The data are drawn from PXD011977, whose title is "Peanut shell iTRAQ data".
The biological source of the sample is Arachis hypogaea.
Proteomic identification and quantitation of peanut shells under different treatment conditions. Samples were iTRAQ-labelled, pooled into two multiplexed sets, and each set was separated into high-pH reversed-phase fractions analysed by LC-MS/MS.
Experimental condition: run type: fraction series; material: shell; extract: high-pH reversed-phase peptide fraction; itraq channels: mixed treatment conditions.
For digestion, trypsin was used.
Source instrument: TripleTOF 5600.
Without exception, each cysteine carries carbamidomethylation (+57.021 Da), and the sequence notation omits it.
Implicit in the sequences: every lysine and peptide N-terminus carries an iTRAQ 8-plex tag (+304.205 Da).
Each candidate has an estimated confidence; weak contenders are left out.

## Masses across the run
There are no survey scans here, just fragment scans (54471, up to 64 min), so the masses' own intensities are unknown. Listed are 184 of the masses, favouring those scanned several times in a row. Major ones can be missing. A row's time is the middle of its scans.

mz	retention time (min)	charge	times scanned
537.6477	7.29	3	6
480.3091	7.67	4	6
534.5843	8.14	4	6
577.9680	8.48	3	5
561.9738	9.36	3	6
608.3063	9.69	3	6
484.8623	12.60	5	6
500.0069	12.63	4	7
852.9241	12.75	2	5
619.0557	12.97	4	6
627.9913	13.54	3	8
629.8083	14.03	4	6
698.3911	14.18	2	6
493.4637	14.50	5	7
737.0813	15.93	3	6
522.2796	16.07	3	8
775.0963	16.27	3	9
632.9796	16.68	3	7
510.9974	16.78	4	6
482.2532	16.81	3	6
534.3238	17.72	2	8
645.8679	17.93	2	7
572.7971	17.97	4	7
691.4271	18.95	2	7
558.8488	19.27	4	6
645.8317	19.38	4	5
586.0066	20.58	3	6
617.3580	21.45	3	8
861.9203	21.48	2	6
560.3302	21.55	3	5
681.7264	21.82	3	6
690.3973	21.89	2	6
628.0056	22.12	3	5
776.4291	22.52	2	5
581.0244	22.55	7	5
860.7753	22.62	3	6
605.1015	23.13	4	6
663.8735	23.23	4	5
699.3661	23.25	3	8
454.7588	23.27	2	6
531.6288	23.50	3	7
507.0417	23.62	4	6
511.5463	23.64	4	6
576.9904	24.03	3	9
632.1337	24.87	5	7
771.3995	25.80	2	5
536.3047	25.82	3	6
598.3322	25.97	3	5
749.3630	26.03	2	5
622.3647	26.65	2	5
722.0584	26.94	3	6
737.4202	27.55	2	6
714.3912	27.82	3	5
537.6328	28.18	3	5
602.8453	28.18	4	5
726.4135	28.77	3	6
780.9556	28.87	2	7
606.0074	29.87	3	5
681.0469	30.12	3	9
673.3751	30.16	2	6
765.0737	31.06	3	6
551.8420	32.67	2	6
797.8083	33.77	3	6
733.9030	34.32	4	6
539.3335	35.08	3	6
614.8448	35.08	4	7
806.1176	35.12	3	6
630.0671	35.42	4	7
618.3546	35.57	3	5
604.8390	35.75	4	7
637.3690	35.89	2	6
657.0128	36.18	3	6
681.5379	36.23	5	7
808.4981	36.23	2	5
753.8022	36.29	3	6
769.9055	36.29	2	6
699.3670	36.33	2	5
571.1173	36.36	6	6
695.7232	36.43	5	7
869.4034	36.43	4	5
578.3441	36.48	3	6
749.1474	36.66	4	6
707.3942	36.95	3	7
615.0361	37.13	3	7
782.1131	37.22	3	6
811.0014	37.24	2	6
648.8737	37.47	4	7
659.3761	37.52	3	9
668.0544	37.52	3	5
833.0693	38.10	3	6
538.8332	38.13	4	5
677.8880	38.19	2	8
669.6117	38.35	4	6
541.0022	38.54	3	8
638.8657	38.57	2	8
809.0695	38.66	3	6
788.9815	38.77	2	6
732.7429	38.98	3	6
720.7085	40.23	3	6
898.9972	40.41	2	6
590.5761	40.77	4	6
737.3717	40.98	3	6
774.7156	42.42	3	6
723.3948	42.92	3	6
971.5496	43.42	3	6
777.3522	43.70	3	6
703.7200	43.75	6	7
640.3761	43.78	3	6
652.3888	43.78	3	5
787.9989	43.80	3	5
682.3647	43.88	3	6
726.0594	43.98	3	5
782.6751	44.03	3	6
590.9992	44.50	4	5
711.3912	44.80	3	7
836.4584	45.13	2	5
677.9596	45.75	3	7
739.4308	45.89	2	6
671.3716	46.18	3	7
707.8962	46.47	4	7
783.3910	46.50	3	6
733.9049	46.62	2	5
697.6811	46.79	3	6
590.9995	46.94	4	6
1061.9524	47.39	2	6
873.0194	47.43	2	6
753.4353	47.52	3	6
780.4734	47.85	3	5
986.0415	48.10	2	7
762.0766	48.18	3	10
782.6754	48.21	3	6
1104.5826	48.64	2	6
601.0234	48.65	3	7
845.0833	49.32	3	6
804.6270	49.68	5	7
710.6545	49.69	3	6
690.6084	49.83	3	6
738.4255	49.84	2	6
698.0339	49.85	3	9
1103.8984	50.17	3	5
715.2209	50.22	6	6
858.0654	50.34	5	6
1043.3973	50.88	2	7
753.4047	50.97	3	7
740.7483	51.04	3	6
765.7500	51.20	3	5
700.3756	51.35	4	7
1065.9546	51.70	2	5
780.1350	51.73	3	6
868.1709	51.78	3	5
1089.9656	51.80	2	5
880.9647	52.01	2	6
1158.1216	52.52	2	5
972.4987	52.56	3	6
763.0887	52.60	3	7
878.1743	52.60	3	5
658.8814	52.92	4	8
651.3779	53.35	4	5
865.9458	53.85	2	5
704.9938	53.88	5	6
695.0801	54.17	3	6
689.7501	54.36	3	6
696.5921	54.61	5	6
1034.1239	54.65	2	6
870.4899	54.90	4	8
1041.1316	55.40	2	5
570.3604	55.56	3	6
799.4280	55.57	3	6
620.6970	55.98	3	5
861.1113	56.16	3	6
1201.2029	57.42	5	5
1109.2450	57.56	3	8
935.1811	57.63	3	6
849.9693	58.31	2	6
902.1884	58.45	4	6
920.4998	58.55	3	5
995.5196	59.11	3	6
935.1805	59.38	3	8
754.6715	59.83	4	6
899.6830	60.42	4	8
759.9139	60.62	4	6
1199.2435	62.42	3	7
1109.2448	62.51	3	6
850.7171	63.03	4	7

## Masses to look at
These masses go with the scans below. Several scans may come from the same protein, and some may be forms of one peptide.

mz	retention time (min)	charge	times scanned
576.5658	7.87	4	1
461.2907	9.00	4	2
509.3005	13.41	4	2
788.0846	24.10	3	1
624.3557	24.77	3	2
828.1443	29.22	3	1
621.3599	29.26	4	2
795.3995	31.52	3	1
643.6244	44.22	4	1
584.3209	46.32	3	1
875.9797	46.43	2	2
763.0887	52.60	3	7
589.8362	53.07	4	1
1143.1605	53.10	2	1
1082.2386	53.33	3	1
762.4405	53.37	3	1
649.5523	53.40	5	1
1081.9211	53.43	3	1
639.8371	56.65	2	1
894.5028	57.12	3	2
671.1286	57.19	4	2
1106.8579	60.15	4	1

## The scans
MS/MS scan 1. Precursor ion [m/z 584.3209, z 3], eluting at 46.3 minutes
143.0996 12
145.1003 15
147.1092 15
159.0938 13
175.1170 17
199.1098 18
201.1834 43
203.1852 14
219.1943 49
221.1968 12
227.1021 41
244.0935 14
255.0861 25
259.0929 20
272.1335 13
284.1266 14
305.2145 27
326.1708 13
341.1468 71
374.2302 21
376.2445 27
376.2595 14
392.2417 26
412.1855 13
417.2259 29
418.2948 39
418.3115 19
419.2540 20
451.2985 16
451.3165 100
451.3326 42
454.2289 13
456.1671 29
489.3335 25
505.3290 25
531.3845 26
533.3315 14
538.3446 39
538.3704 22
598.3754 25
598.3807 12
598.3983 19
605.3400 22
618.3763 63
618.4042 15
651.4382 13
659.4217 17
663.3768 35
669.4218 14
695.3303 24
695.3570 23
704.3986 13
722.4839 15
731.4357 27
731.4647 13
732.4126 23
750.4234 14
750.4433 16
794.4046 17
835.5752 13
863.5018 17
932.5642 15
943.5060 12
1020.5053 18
Peptide matches:
1. ALELPEVFMGANR	99%
Matched peaks: 618.3763: b3, 417.2259: y4, 376.2445: b1, 305.2145: intact tag, 489.3335: b2, 695.3303: y6, 1020.5053: y9, 175.1170: y1, 794.4046: y7, 731.4647: b4, 272.1335: y2-NH3

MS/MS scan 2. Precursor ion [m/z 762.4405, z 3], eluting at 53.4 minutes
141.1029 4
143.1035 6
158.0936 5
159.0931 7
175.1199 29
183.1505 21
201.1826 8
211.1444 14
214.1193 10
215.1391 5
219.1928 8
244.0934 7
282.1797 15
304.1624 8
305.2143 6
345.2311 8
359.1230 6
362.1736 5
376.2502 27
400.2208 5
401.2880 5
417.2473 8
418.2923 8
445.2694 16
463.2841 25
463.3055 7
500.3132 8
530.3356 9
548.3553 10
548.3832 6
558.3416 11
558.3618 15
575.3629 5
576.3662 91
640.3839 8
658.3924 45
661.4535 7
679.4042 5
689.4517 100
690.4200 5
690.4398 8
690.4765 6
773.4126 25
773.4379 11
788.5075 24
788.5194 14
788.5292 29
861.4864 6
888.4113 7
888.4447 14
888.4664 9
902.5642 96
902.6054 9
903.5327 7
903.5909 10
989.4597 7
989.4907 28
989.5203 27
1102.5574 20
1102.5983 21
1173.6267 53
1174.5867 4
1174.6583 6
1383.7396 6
Peptide matches:
1. ASLLVNPLALTDDQILER	99%
Matched peaks: 689.4517: b4, 902.5642: b6, 576.3662: b3, 1173.6267: y10, 658.3924: y5, 175.1199: y1, 989.4907: y8, 376.2502: b1, 773.4126: y6, 463.2841: b2, 183.1505: int(PL-CO), 445.2694: b2-H2O, 558.3618: b3-H2O, 282.1797: int(PLA), 211.1444: int(PL), 888.4447: y7, 788.5194: b5, 214.1193: int(VN), 530.3356: y4, 304.1624: y2, 417.2473: y3, 640.3839: y5-H2O, 244.0934: int(DQ), 661.4535: a4, 1383.7396: y12, 305.2143: intact tag, 359.1230: int(DDQ), 158.0936: y1-NH3, 400.2208: y3-NH3, 215.1391: int(LT)

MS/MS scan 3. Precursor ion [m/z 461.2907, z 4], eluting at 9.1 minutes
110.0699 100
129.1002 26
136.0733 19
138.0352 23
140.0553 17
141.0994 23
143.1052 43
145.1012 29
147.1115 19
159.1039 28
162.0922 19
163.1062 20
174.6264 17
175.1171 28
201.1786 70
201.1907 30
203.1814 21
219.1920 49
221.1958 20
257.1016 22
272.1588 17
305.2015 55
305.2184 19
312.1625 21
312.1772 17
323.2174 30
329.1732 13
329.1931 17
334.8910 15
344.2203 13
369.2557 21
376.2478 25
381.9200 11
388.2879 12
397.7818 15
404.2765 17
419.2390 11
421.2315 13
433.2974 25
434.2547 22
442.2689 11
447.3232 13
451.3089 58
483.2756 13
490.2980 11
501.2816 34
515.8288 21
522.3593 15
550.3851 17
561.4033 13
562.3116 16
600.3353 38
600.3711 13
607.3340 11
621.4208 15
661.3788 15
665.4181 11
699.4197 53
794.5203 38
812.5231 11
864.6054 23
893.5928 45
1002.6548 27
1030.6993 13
Peptide matches:
1. KGVHIVVATPGR	99%
Matched peaks: 110.0699: H immonium, 699.4197: y7, 893.5928: b3, 794.5203: b2, 600.3353: y6, 501.2816: y5, 175.1171: y1, 312.1625: y3-NH3, 369.2557: b1++, 515.8288: b4++, 272.1588: int(VAT), 329.1931: y3, 344.2203: b4+++, 483.2756: y5-H2O, 381.9200: b5+++

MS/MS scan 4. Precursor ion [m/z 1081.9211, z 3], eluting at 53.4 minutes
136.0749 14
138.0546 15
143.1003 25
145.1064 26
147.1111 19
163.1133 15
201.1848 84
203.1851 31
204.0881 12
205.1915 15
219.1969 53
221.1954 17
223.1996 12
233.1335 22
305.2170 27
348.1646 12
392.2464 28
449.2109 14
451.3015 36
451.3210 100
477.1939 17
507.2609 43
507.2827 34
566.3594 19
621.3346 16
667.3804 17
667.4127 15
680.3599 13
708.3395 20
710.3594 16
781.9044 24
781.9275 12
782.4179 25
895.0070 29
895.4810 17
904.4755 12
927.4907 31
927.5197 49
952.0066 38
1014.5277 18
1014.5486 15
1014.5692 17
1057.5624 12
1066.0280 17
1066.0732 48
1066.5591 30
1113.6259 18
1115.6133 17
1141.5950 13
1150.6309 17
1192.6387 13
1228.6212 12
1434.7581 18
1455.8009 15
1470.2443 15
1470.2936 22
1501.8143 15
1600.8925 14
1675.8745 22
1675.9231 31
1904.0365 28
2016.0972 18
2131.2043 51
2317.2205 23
Peptide matches:
1. SDNSTINRLEQLLNLDVSPYTDK	99%
Matched peaks: 451.3210: y1, 927.5197: y5, 1066.0732: b16++, 952.0066: b14++, 895.0070: b13++, 392.2464: b1, 781.9044: b11++, 2317.2205: b18, 1675.8745: b12, 708.3395: b4, 1113.6259: y7, 1434.7581: b10, 2016.0972: b15, 667.3804: y3, 1115.6133: b17++, 1014.5486: y6, 136.0749: Y immonium, 1192.6387: b8, 1057.5624: b16-NH3++, 1228.6212: y8, 904.4755: b6-H2O

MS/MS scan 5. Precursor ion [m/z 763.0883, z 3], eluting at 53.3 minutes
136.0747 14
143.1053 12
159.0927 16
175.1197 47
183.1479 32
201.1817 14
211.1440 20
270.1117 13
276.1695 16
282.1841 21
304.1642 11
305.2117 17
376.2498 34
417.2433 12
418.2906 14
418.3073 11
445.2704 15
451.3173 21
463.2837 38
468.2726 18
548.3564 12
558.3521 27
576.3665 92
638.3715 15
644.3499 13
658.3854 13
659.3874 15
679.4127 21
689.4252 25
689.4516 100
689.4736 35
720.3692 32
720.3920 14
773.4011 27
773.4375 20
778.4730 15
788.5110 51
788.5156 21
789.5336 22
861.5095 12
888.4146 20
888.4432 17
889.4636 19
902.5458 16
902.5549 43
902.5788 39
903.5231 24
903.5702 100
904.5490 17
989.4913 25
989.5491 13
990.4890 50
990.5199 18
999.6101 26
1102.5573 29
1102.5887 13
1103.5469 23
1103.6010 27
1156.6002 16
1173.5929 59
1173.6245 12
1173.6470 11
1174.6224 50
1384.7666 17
Peptide matches:
1. ASLLVN[Deamidated]PLALTDDQILER picked at isotope +1	90%
Matched peaks: 689.4516: b4, 576.3665: b3, 1174.6224: y10 isotope, 990.4890: y8 isotope, 175.1197: y1, 463.2837: b2, 376.2498: b1, 773.4011: y6, 1103.6010: y9 isotope, 558.3521: b3-H2O, 989.4913: y8, 788.5156: b5, 282.1841: int(PLA), 888.4432: y7, 305.2117: intact tag, 1156.6002: y10-NH3, 659.3874: y5 isotope, 445.2704: b2-H2O, 1102.5887: y9, 658.3854: y5, 417.2433: y3, 1173.6245: y10, 304.1642: y2

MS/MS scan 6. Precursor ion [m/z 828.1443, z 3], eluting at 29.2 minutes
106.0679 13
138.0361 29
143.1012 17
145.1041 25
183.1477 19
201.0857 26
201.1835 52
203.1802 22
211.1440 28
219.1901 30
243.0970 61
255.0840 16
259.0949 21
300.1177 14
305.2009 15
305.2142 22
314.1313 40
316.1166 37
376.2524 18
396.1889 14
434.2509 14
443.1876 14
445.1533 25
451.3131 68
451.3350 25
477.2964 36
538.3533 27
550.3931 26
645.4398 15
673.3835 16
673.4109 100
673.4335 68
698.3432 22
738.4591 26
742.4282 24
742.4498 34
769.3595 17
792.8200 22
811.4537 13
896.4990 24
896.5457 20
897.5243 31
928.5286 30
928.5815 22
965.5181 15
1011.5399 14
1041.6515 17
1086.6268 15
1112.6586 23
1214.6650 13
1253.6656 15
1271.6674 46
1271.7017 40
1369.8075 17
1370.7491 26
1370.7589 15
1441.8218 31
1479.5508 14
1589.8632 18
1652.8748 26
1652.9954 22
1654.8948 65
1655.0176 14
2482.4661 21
Peptide matches:
1. ATPVPSTQQGVALVSGFSK	99%
Matched peaks: 673.4109: b4, 451.3131: y1, 1271.7017: b10, 477.2964: b2, 742.4498: y4, 1441.8218: b12, 928.5286: y6, 538.3533: y2, 896.4990: y15-H2O++, 1112.6586: y8, 305.2142: intact tag, 376.2524: b1, 1086.6268: b8, 1253.6656: b10-H2O, 1370.7589: b11, 811.4537: y5-H2O, 1214.6650: b9

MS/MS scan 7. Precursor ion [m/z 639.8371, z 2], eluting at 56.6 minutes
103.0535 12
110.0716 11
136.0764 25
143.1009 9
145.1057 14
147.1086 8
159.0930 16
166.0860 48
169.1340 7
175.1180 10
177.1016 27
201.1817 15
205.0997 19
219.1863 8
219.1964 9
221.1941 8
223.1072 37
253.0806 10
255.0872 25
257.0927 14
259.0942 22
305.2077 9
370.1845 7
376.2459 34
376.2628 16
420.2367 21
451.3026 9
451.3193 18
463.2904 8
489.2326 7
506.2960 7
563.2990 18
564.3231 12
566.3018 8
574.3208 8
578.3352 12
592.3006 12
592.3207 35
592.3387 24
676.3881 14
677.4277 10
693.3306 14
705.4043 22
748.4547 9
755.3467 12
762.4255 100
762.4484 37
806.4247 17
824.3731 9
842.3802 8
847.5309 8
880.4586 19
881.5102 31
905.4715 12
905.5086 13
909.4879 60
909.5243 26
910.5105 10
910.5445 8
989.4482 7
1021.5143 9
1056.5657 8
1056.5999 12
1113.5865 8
Peptide matches:
1. ASELGFFGF	99%
Matched peaks: 762.4255: b5, 909.4879: b6, 166.0860: y1, 223.1072: y2, 592.3207: b3, 376.2459: b1, 705.4043: b4, 564.3231: a3, 1056.5657: b7, 1113.5865: b8, 574.3208: b3-H2O

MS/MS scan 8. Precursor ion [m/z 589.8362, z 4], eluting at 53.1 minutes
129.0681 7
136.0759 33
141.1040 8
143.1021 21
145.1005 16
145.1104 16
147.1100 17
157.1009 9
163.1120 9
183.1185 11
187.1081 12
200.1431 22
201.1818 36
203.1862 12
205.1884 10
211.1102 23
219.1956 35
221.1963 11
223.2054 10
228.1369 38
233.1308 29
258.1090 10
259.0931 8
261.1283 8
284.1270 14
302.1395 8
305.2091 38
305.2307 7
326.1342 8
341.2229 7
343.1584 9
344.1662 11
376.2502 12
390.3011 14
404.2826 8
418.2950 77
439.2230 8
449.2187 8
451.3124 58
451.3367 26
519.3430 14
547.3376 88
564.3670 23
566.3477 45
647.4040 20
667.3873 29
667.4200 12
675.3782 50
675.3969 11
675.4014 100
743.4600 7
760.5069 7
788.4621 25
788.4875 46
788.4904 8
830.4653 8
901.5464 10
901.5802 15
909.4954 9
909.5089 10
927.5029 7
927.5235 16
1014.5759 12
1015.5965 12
Against scan 4, the neutral mass is about 887.43 Da lighter. Recurring here: that scan's y1, y3 and y5. Moved by the same mass: that scan's b10 to 547.3376 (b2 here).
Peptide matches:
1. LEQLLNLDVSPYTDK	99%
Matched peaks: 547.3376: b2, 418.2950: b1, 451.3124: y1, 788.4875: b4, 566.3477: y2, 305.2091: intact tag, 136.0759: Y immonium, 667.3873: y3, 647.4040: a3, 901.5802: b5, 519.3430: a2, 390.3011: a1, 1015.5965: b6, 675.3969: b3, 343.1584: int(NLD), 909.4954: y5-H2O, 830.4653: y4, 927.5029: y5

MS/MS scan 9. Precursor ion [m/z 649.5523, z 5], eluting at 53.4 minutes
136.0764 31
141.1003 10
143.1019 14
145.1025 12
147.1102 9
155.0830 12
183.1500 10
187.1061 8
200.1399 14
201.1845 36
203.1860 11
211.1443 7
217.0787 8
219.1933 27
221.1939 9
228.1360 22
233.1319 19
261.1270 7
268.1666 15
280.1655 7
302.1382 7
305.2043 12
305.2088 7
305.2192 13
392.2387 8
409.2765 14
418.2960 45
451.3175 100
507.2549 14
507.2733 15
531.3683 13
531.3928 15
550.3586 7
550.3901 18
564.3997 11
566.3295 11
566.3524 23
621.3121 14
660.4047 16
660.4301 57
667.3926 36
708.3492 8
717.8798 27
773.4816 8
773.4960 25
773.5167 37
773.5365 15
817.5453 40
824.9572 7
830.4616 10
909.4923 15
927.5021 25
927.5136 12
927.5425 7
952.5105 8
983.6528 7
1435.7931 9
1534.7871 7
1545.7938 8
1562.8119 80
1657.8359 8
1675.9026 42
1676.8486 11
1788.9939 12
Same neutral mass as scan 4, at another charge and at about the same time. Shared peaks include that scan's b1, b4, b12, y1, y3 and y5.
Peptide matches:
1. SDNSTINRLEQLLNLDVSPYTDK	99%
Matched peaks: 451.3175: y1, 1562.8119: b11, 1675.9026: b12, 667.3926: y3, 136.0764: Y immonium, 717.8798: b10++, 566.3524: y2, 909.4923: y5-H2O, 507.2733: b2, 621.3121: b3, 1788.9939: b13, 927.5136: y5, 830.4616: y4, 708.3492: b4, 392.2387: b1, 1545.7938: b11-NH3, 302.1382: int(DVS)

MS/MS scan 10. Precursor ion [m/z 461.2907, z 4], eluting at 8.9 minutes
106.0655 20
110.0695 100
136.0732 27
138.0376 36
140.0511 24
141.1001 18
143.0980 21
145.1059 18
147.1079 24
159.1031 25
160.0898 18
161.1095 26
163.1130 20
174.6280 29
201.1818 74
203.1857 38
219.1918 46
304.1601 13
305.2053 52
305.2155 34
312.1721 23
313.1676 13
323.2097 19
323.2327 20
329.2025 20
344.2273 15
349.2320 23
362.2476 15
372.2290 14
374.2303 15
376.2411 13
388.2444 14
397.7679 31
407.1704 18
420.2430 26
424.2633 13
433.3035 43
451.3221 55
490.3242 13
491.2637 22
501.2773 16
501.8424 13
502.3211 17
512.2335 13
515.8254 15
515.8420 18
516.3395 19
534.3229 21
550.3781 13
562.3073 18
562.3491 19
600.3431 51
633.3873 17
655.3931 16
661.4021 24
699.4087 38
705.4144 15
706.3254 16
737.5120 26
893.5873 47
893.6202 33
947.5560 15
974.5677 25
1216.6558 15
The same precursor as scan 3 and at about the same time. Recurring here: that scan's b3, b4++, b4+++, y5, y6 and y7.
Peptide matches:
1. KGVHIVVATPGR	98%
Matched peaks: 110.0695: H immonium, 600.3431: y6, 893.5873: b3, 699.4087: y7, 397.7679: b2++, 737.5120: b1, 312.1721: y3-NH3, 516.3395: b4++ isotope, 515.8420: b4++, 501.2773: y5, 344.2273: b4+++

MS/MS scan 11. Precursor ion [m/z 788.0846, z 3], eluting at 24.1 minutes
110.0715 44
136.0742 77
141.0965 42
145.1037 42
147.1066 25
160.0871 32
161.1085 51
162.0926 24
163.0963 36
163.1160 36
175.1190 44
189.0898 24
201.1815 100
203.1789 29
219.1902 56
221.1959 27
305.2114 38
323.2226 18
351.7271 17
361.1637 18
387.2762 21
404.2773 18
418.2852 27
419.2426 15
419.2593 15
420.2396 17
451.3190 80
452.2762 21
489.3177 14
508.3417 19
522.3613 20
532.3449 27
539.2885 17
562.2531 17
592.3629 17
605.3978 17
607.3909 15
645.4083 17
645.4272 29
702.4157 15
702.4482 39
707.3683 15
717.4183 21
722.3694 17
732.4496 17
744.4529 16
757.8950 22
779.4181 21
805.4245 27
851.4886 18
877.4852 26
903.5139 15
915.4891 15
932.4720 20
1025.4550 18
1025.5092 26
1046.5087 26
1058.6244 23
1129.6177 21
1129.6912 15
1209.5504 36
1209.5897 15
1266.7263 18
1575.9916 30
Peptide matches:
1. DISNAYEVLSDDEKR	90%
Matched peaks: 136.0742: Y immonium, 175.1190: y1, 305.2114: intact tag, 851.4886: y4, 420.2396: b1, 592.3629: a3

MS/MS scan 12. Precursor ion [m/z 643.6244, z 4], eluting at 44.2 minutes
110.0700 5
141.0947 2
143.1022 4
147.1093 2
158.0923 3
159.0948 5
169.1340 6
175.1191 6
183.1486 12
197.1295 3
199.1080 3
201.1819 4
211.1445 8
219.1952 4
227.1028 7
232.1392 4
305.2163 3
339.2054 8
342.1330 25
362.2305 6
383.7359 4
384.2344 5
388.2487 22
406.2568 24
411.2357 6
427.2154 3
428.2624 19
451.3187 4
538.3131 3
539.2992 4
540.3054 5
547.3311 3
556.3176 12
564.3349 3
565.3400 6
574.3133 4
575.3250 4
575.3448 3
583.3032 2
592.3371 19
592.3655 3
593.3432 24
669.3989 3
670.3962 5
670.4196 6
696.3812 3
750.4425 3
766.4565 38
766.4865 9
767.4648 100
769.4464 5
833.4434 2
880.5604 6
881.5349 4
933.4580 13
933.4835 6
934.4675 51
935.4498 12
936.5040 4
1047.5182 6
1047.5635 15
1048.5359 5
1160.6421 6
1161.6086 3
Peptide matches:
1. DYIHVVDLADGHIAALLK	90%
Matched peaks: 110.0700: H immonium, 451.3187: y1, 696.3812: b3, 547.3311: y13+++, 833.4434: b4, 583.3032: b2
Another precursor seems to contribute: TWPEDILPLQPVGR/3 at m/z 642.37, with 175.1191: y1, 232.1392: y2, 428.2624: y4, 556.3176: y5, 592.3371: b2, 766.4565: y7, 933.4580: b5

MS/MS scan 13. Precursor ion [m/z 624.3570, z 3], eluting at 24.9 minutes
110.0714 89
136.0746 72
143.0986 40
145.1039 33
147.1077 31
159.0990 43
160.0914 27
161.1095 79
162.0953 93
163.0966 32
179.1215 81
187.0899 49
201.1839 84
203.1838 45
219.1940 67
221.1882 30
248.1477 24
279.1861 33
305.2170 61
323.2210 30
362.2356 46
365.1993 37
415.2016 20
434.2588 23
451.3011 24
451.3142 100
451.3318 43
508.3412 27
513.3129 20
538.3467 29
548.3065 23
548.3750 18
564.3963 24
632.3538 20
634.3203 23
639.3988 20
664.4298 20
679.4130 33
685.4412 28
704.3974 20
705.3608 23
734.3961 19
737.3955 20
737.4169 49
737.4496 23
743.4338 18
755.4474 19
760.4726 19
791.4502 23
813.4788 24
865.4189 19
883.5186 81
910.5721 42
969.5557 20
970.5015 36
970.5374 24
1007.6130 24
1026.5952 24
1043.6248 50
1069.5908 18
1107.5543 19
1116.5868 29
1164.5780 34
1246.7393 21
Peptide matches:
1. EAEAISLDVTSK	25%
2. N[Deamidated]QSETTLLDLK	15%
3. something else	60%
The evidence is split between these peptides.
Matched peaks for the leading candidate: 451.3142: y1, 538.3467: y2, 434.2588: b1, 705.3608: b4, 634.3203: b3, 639.3988: y3

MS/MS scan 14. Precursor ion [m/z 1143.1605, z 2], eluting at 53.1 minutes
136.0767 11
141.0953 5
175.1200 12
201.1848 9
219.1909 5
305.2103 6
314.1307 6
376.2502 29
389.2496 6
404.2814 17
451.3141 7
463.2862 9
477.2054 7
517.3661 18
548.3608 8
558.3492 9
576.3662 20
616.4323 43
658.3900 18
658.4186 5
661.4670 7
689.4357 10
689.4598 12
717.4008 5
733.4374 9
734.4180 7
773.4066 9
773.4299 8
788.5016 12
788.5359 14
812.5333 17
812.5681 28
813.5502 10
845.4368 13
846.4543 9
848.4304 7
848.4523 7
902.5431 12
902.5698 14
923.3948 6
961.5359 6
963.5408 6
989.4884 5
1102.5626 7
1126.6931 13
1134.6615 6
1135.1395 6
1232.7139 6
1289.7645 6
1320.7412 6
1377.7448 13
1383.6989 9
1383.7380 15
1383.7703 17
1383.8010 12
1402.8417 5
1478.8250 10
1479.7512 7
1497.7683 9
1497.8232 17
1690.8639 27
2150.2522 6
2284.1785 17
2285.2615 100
Same neutral mass as scan 2, in a different charge state and at about the same time. Shared peaks include scan 2's b3, b4, b6, y1, y5, y6, y8 and y12.
Peptide matches:
1. ASLLVNPLALTDDQILER	99%
Matched peaks: 376.2502: b1, 576.3662: b3, 658.3900: y5, 1383.7380: y12, 902.5698: b6, 689.4598: b4, 175.1200: y1, 1497.7683: y13, 846.4543: y15-H2O++, 773.4066: y6, 463.2862: b2, 558.3492: b3-H2O, 548.3608: a3, 1102.5626: y9, 1479.7512: y13-H2O, 305.2103: intact tag, 1134.6615: parent-NH3++, 989.4884: y8

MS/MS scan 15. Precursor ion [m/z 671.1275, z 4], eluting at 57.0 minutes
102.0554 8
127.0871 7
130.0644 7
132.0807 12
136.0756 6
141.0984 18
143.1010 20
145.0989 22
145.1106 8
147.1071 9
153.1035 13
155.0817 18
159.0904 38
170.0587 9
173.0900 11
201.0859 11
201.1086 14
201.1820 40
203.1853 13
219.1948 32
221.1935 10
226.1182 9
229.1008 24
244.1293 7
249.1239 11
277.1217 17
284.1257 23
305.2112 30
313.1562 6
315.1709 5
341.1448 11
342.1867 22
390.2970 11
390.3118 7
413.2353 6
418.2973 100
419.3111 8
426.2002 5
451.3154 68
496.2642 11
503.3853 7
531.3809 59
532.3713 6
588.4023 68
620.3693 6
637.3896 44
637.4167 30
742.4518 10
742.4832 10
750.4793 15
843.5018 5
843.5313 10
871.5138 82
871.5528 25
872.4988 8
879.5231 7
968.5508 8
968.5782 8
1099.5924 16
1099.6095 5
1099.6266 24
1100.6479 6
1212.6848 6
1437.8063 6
Peptide matches:
1. LLGPGEPMLATAAEFEIWK	99%
Matched peaks: 418.2973: b1, 871.5138: b6, 451.3154: y1, 588.4023: b3, 531.3809: b2, 637.3896: y2, 159.0904: W immonium, 305.2112: intact tag, 229.1008: int(PM), 284.1257: int(PGE), 342.1867: int(PML), 155.0817: int(GP), 750.4793: y3, 390.2970: a1, 341.1448: int(GPGE), 173.0900: int(AT), 201.0859: int(AE), 742.4832: b5, 226.1182: int(ATA-H2O), 102.0554: E immonium, 968.5782: b7, 127.0871: int(GP-CO), 879.5231: y4, 244.1293: int(ATA), 503.3853: a2, 620.3693: y2-NH3, 1212.6848: b9, 1437.8063: b12-H2O, 1099.6095: b8

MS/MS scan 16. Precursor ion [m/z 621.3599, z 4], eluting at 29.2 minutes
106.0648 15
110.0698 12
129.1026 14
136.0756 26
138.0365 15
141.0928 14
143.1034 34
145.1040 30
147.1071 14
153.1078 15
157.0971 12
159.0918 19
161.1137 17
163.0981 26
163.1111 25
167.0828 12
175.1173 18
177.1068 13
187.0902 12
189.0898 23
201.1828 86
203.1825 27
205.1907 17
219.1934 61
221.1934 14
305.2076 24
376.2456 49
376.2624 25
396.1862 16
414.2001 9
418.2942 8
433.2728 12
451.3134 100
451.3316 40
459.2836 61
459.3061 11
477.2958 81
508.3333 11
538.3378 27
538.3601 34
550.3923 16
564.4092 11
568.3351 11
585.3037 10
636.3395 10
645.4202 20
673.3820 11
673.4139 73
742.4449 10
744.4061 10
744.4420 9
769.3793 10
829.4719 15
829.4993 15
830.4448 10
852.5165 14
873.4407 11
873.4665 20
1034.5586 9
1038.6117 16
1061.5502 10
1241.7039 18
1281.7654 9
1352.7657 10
The same neutral mass as scan 6, at another charge and at about the same time. Recurring here: scan 6's b1, b2, b4, y1, y2 and y4.
Peptide matches:
1. ATPVPSTQQGVALVSGFSK	90%
Matched peaks: 451.3134: y1, 477.2958: b2, 673.4139: b4, 459.2836: b2-H2O, 376.2456: b1, 538.3601: y2, 645.4202: a4, 1241.7039: parent++, 829.4719: y5, 742.4449: y4, 1352.7657: b11-H2O, 414.2001: int(PSTQ)

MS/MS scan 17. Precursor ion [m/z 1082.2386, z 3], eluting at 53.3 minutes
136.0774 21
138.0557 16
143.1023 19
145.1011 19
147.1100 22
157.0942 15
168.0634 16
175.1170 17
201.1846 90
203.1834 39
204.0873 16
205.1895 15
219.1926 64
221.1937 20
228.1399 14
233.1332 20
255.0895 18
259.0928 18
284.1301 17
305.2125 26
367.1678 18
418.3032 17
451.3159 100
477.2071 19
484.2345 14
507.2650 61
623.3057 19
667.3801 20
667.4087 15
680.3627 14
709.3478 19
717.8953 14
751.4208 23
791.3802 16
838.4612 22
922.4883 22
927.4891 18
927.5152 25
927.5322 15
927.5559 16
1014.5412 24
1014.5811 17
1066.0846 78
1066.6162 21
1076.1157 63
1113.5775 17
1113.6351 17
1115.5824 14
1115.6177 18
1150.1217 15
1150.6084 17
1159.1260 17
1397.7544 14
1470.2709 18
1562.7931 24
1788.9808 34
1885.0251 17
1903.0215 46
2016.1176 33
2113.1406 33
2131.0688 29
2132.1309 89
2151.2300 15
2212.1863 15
Peptide matches:
1. SDNSTINRLEQLLNLDVSPYTDK picked at isotope +1	90%
Matched peaks: 451.3159: y1, 1066.0846: b16++, 507.2650: b2, 1903.0215: b14, 1788.9808: b13, 2113.1406: b16-H2O, 2016.1176: b15, 305.2125: intact tag, 927.5152: y5, 1014.5412: y6, 1562.7931: b11, 838.4612: b12++, 922.4883: b6, 136.0774: Y immonium, 667.3801: y3, 1115.6177: b17++, 1150.6084: b18-NH3++, 1885.0251: b14-H2O, 1159.1260: b18++, 791.3802: b5-H2O, 2212.1863: b17-H2O, 1150.1217: b18-H2O++

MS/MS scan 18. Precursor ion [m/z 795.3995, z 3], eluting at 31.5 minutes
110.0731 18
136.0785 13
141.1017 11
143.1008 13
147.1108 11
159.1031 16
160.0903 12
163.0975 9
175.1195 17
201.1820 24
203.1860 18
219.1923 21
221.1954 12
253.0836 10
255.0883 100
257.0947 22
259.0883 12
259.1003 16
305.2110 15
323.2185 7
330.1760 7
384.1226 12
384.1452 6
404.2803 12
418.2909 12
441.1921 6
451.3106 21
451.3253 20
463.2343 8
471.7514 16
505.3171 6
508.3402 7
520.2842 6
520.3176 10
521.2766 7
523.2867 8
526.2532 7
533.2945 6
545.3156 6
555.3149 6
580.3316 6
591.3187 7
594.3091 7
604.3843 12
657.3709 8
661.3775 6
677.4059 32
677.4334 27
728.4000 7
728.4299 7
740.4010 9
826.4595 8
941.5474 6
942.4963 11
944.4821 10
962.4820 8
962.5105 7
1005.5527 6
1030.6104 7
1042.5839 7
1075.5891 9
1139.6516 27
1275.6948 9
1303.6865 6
Peptide matches: no peptide assigned

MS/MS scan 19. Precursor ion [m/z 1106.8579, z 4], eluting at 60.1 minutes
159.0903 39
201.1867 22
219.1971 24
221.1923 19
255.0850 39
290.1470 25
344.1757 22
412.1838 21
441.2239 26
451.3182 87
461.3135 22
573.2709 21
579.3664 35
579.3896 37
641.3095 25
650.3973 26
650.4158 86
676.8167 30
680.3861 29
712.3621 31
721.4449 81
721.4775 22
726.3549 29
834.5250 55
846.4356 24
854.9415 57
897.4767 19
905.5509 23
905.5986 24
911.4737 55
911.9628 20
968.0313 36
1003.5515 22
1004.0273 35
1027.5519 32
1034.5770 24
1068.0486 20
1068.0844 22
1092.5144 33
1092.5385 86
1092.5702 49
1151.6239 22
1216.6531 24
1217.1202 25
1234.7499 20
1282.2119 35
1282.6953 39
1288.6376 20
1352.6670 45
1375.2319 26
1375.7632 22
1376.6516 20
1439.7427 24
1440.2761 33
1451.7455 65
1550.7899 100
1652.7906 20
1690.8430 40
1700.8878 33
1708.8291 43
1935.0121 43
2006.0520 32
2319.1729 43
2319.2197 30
Peptide matches:
1. RPASNM[Oxidation]DPYVVTGLLAETTLLWEPTLEAEALAAQK picked at isotope +1	95%
Matched peaks: 1550.7899: b11, 451.3182: y1, 650.4158: y3, 1092.5385: b7, 721.4449: y4, 1451.7455: b10, 854.9415: b13++, 911.4737: b14++, 834.5250: y5, 1352.6670: b9, 2319.1729: b19-H2O, 1935.0121: b15, 1708.8291: b13, 1690.8430: b13-H2O, 159.0903: W immonium, 968.0313: b15++, 1282.2119: b21++, 579.3664: y2, 2006.0520: b16, 726.3549: b10++, 1375.2319: b22++, 641.3095: int(PTLEAE), 1217.1202: b20-NH3++, 1216.6531: b20-H2O++, 846.4356: b13-NH3++, 1439.7427: b23++, 1003.5515: b16++, 461.3135: b1, 1068.0486: b17++

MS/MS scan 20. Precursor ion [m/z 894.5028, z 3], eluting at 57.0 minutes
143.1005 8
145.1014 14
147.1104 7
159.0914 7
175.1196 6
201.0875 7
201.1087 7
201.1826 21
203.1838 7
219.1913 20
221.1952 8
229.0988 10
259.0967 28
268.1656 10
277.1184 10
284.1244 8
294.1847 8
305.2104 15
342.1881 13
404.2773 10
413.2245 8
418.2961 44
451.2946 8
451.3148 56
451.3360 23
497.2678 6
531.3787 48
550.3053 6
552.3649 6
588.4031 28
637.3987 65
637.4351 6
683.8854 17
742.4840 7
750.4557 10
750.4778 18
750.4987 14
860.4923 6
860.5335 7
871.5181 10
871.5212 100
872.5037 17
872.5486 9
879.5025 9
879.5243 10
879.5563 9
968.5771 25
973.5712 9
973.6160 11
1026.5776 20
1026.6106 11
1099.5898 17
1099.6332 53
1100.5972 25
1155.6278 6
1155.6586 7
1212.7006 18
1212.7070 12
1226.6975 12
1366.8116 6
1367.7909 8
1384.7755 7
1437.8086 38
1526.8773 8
Same neutral mass as scan 15, at another charge and at about the same time. The peaks in common include that scan's b6, b7, b8, b9, y1, y2, y3 and y4.
Peptide matches:
1. LLGPGEPMLATAAEFEIWK	99%
Matched peaks: 637.3987: y2, 451.3148: y1, 1099.6332: b8, 531.3787: b2, 418.2961: b1, 1437.8086: b12-H2O, 588.4031: b3, 968.5771: b7, 1026.5776: y5, 1212.7006: b9, 750.4778: y3, 305.2104: intact tag, 879.5243: y4, 871.5181: b6, 268.1656: int(LGP), 277.1184: int(EF), 229.0988: int(PM), 284.1244: int(PGE), 1526.8773: b13, 413.2245: int(PMLA), 159.0914: W immonium, 1384.7755: b11, 201.0875: int(AE), 742.4840: b5, 1155.6278: y6

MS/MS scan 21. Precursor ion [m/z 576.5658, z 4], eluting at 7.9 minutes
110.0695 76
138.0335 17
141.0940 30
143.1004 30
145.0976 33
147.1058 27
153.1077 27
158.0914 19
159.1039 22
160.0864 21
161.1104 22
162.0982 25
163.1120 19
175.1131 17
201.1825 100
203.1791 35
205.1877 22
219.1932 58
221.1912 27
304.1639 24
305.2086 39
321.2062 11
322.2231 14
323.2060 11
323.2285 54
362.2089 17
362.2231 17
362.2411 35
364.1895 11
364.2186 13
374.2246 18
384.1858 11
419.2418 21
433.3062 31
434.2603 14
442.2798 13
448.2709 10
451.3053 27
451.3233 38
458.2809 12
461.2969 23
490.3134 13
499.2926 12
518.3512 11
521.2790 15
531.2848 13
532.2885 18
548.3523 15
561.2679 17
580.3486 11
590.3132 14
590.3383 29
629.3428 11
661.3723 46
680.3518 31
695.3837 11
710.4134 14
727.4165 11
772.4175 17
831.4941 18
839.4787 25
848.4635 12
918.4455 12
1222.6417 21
Peptide matches:
1. GVEAVAIHGGKDQEER	99%
Matched peaks: 110.0695: H immonium, 362.2411: b1, 433.3062: a2, 680.3518: y9++, 590.3383: b3, 304.1639: y2, 461.2969: b2, 1222.6417: y8, 158.0914: y1-NH3, 831.4941: b6, 561.2679: y4, 772.4175: y11++, 848.4635: y13-H2O++

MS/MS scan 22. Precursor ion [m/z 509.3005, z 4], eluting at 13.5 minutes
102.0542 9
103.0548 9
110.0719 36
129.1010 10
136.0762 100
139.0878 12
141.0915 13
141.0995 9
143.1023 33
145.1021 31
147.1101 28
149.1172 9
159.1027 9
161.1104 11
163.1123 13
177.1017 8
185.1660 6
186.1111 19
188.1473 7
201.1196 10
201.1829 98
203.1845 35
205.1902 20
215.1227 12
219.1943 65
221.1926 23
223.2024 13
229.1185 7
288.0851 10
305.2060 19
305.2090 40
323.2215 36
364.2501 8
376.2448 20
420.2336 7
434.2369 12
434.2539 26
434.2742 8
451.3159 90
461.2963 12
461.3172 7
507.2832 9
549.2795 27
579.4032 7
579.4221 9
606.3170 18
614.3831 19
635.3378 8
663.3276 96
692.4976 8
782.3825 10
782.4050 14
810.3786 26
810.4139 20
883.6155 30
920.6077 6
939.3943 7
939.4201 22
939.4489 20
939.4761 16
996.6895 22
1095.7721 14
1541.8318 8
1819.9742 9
Peptide matches:
1. EDGGFEVIKK	90%
Matched peaks: 663.3276: b4, 451.3159: y1, 305.2090: intact tag, 883.6155: y2, 549.2795: b2, 810.3786: b5, 434.2539: b1, 996.6895: y3, 939.4489: b6, 1095.7721: y4, 102.0542: E immonium

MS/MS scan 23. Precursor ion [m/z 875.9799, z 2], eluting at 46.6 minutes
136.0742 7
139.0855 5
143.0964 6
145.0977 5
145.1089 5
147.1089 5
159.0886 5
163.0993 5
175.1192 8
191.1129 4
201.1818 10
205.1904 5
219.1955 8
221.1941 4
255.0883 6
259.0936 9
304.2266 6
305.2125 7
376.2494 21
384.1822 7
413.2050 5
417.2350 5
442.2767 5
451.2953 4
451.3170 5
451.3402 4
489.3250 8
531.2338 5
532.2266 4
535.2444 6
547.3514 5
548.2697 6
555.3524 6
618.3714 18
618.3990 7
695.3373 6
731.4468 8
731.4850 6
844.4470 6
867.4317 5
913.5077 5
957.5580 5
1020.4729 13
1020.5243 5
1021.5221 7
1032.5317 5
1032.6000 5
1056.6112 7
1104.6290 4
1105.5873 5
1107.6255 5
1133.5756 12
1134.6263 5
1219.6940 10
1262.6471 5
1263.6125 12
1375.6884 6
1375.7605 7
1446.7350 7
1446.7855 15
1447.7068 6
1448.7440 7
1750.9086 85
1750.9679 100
Same neutral mass as scan 1, at another charge and at about the same time. Recurring here: that scan's b1, b2, b3, y1 and y6.
Peptide matches:
1. ALELPEVFMGANR	99%
Matched peaks: 376.2494: b1, 618.3714: b3, 1020.4729: y9, 1133.5756: y10, 175.1192: y1, 731.4468: b4, 489.3250: b2, 305.2125: intact tag, 1056.6112: b7, 1375.6884: y12, 548.2697: y5, 695.3373: y6, 531.2338: y5-NH3, 957.5580: b6

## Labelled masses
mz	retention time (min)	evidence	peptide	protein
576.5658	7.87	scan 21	GVEAVAIHGGKDQEER	RNA helicase (A0A445CYT6)
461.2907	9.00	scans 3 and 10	KGVHIVVATPGR	RNA helicase (A0A445CYT6)
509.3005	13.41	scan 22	EDGGFEVIKK	Glutamine synthetase (A0A445DJX1)
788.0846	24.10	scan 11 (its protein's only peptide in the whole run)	DISNAYEVLSDDEKR	Chaperone protein DnaJ (A0A445B914) (rests on one peptide)
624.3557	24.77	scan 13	EAEAISLDVTSK (only a guess)	Protein TIC110 (A0A444YBK8), if the peptide is right
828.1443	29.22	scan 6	ATPVPSTQQGVALVSGFSK	Plant/T31B5-30 protein (A0A445A4K6)
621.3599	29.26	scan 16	ATPVPSTQQGVALVSGFSK	Plant/T31B5-30 protein (A0A445A4K6)
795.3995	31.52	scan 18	unknown	-
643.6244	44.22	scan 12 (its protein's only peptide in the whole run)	DYIHVVDLADGHIAALLK	UDP-glucose 4-epimerase (A0A445D6H5) (rests on one peptide)
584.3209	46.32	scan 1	ALELPEVFMGANR	Plant/T31B5-30 protein (A0A445A4K6)
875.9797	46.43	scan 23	ALELPEVFMGANR	Plant/T31B5-30 protein (A0A445A4K6)
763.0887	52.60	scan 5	ASLLVN[Deamidated]PLALTDDQILER picked at isotope +1	Protein SIEVE ELEMENT OCCLUSION B (A0A445E770)
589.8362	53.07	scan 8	LEQLLNLDVSPYTDK	Glutamine synthetase (A0A445DJX1)
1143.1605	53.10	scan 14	ASLLVNPLALTDDQILER	Protein SIEVE ELEMENT OCCLUSION B (A0A445E770)
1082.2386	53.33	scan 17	SDNSTINRLEQLLNLDVSPYTDK picked at isotope +1	Glutamine synthetase (A0A445DJX1)
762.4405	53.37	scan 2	ASLLVNPLALTDDQILER	Protein SIEVE ELEMENT OCCLUSION B (A0A445E770)
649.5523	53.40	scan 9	SDNSTINRLEQLLNLDVSPYTDK	Glutamine synthetase (A0A445DJX1)
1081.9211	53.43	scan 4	SDNSTINRLEQLLNLDVSPYTDK	Glutamine synthetase (A0A445DJX1)
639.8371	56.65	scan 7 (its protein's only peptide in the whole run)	ASELGFFGF	Translocon Sec61/SecY plug domain-containing protein (A0A445CI34) (rests on one peptide)
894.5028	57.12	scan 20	LLGPGEPMLATAAEFEIWK	Protein SIEVE ELEMENT OCCLUSION B (A0A445E770)
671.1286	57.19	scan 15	LLGPGEPMLATAAEFEIWK	Protein SIEVE ELEMENT OCCLUSION B (A0A445E770)
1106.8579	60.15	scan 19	RPASNM[Oxidation]DPYVVTGLLAETTLLWEPTLEAEALAAQK picked at isotope +1	Glutamine synthetase (A0A445DJX1)

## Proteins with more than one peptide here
- Scans 1, 6, 16 and 23: 2 peptides of Plant/T31B5-30 protein (Ahy_B03g066636, A0A445A4K6). These scans cover residues 332-344 and 576-594 of its 629 residues.
- Scans 2, 5, 14, 15 and 20: 2 peptides of Protein SIEVE ELEMENT OCCLUSION B (Ahy_A02g005455, A0A445E770). These scans cover residues 18-35 and 590-608 of its 696 residues.
- Scans 3, 10 and 21: 2 peptides of RNA helicase (Ahy_A05g021894, A0A445CYT6). These scans cover residues 295-306 and 439-454 of its 609 residues.
- Scans 4, 8, 9, 17, 19 and 22: 4 peptides of Glutamine synthetase (Ahy_A04g021317, A0A445DJX1). These scans cover residues 56-78, 319-328 and 393-427 of its 842 residues.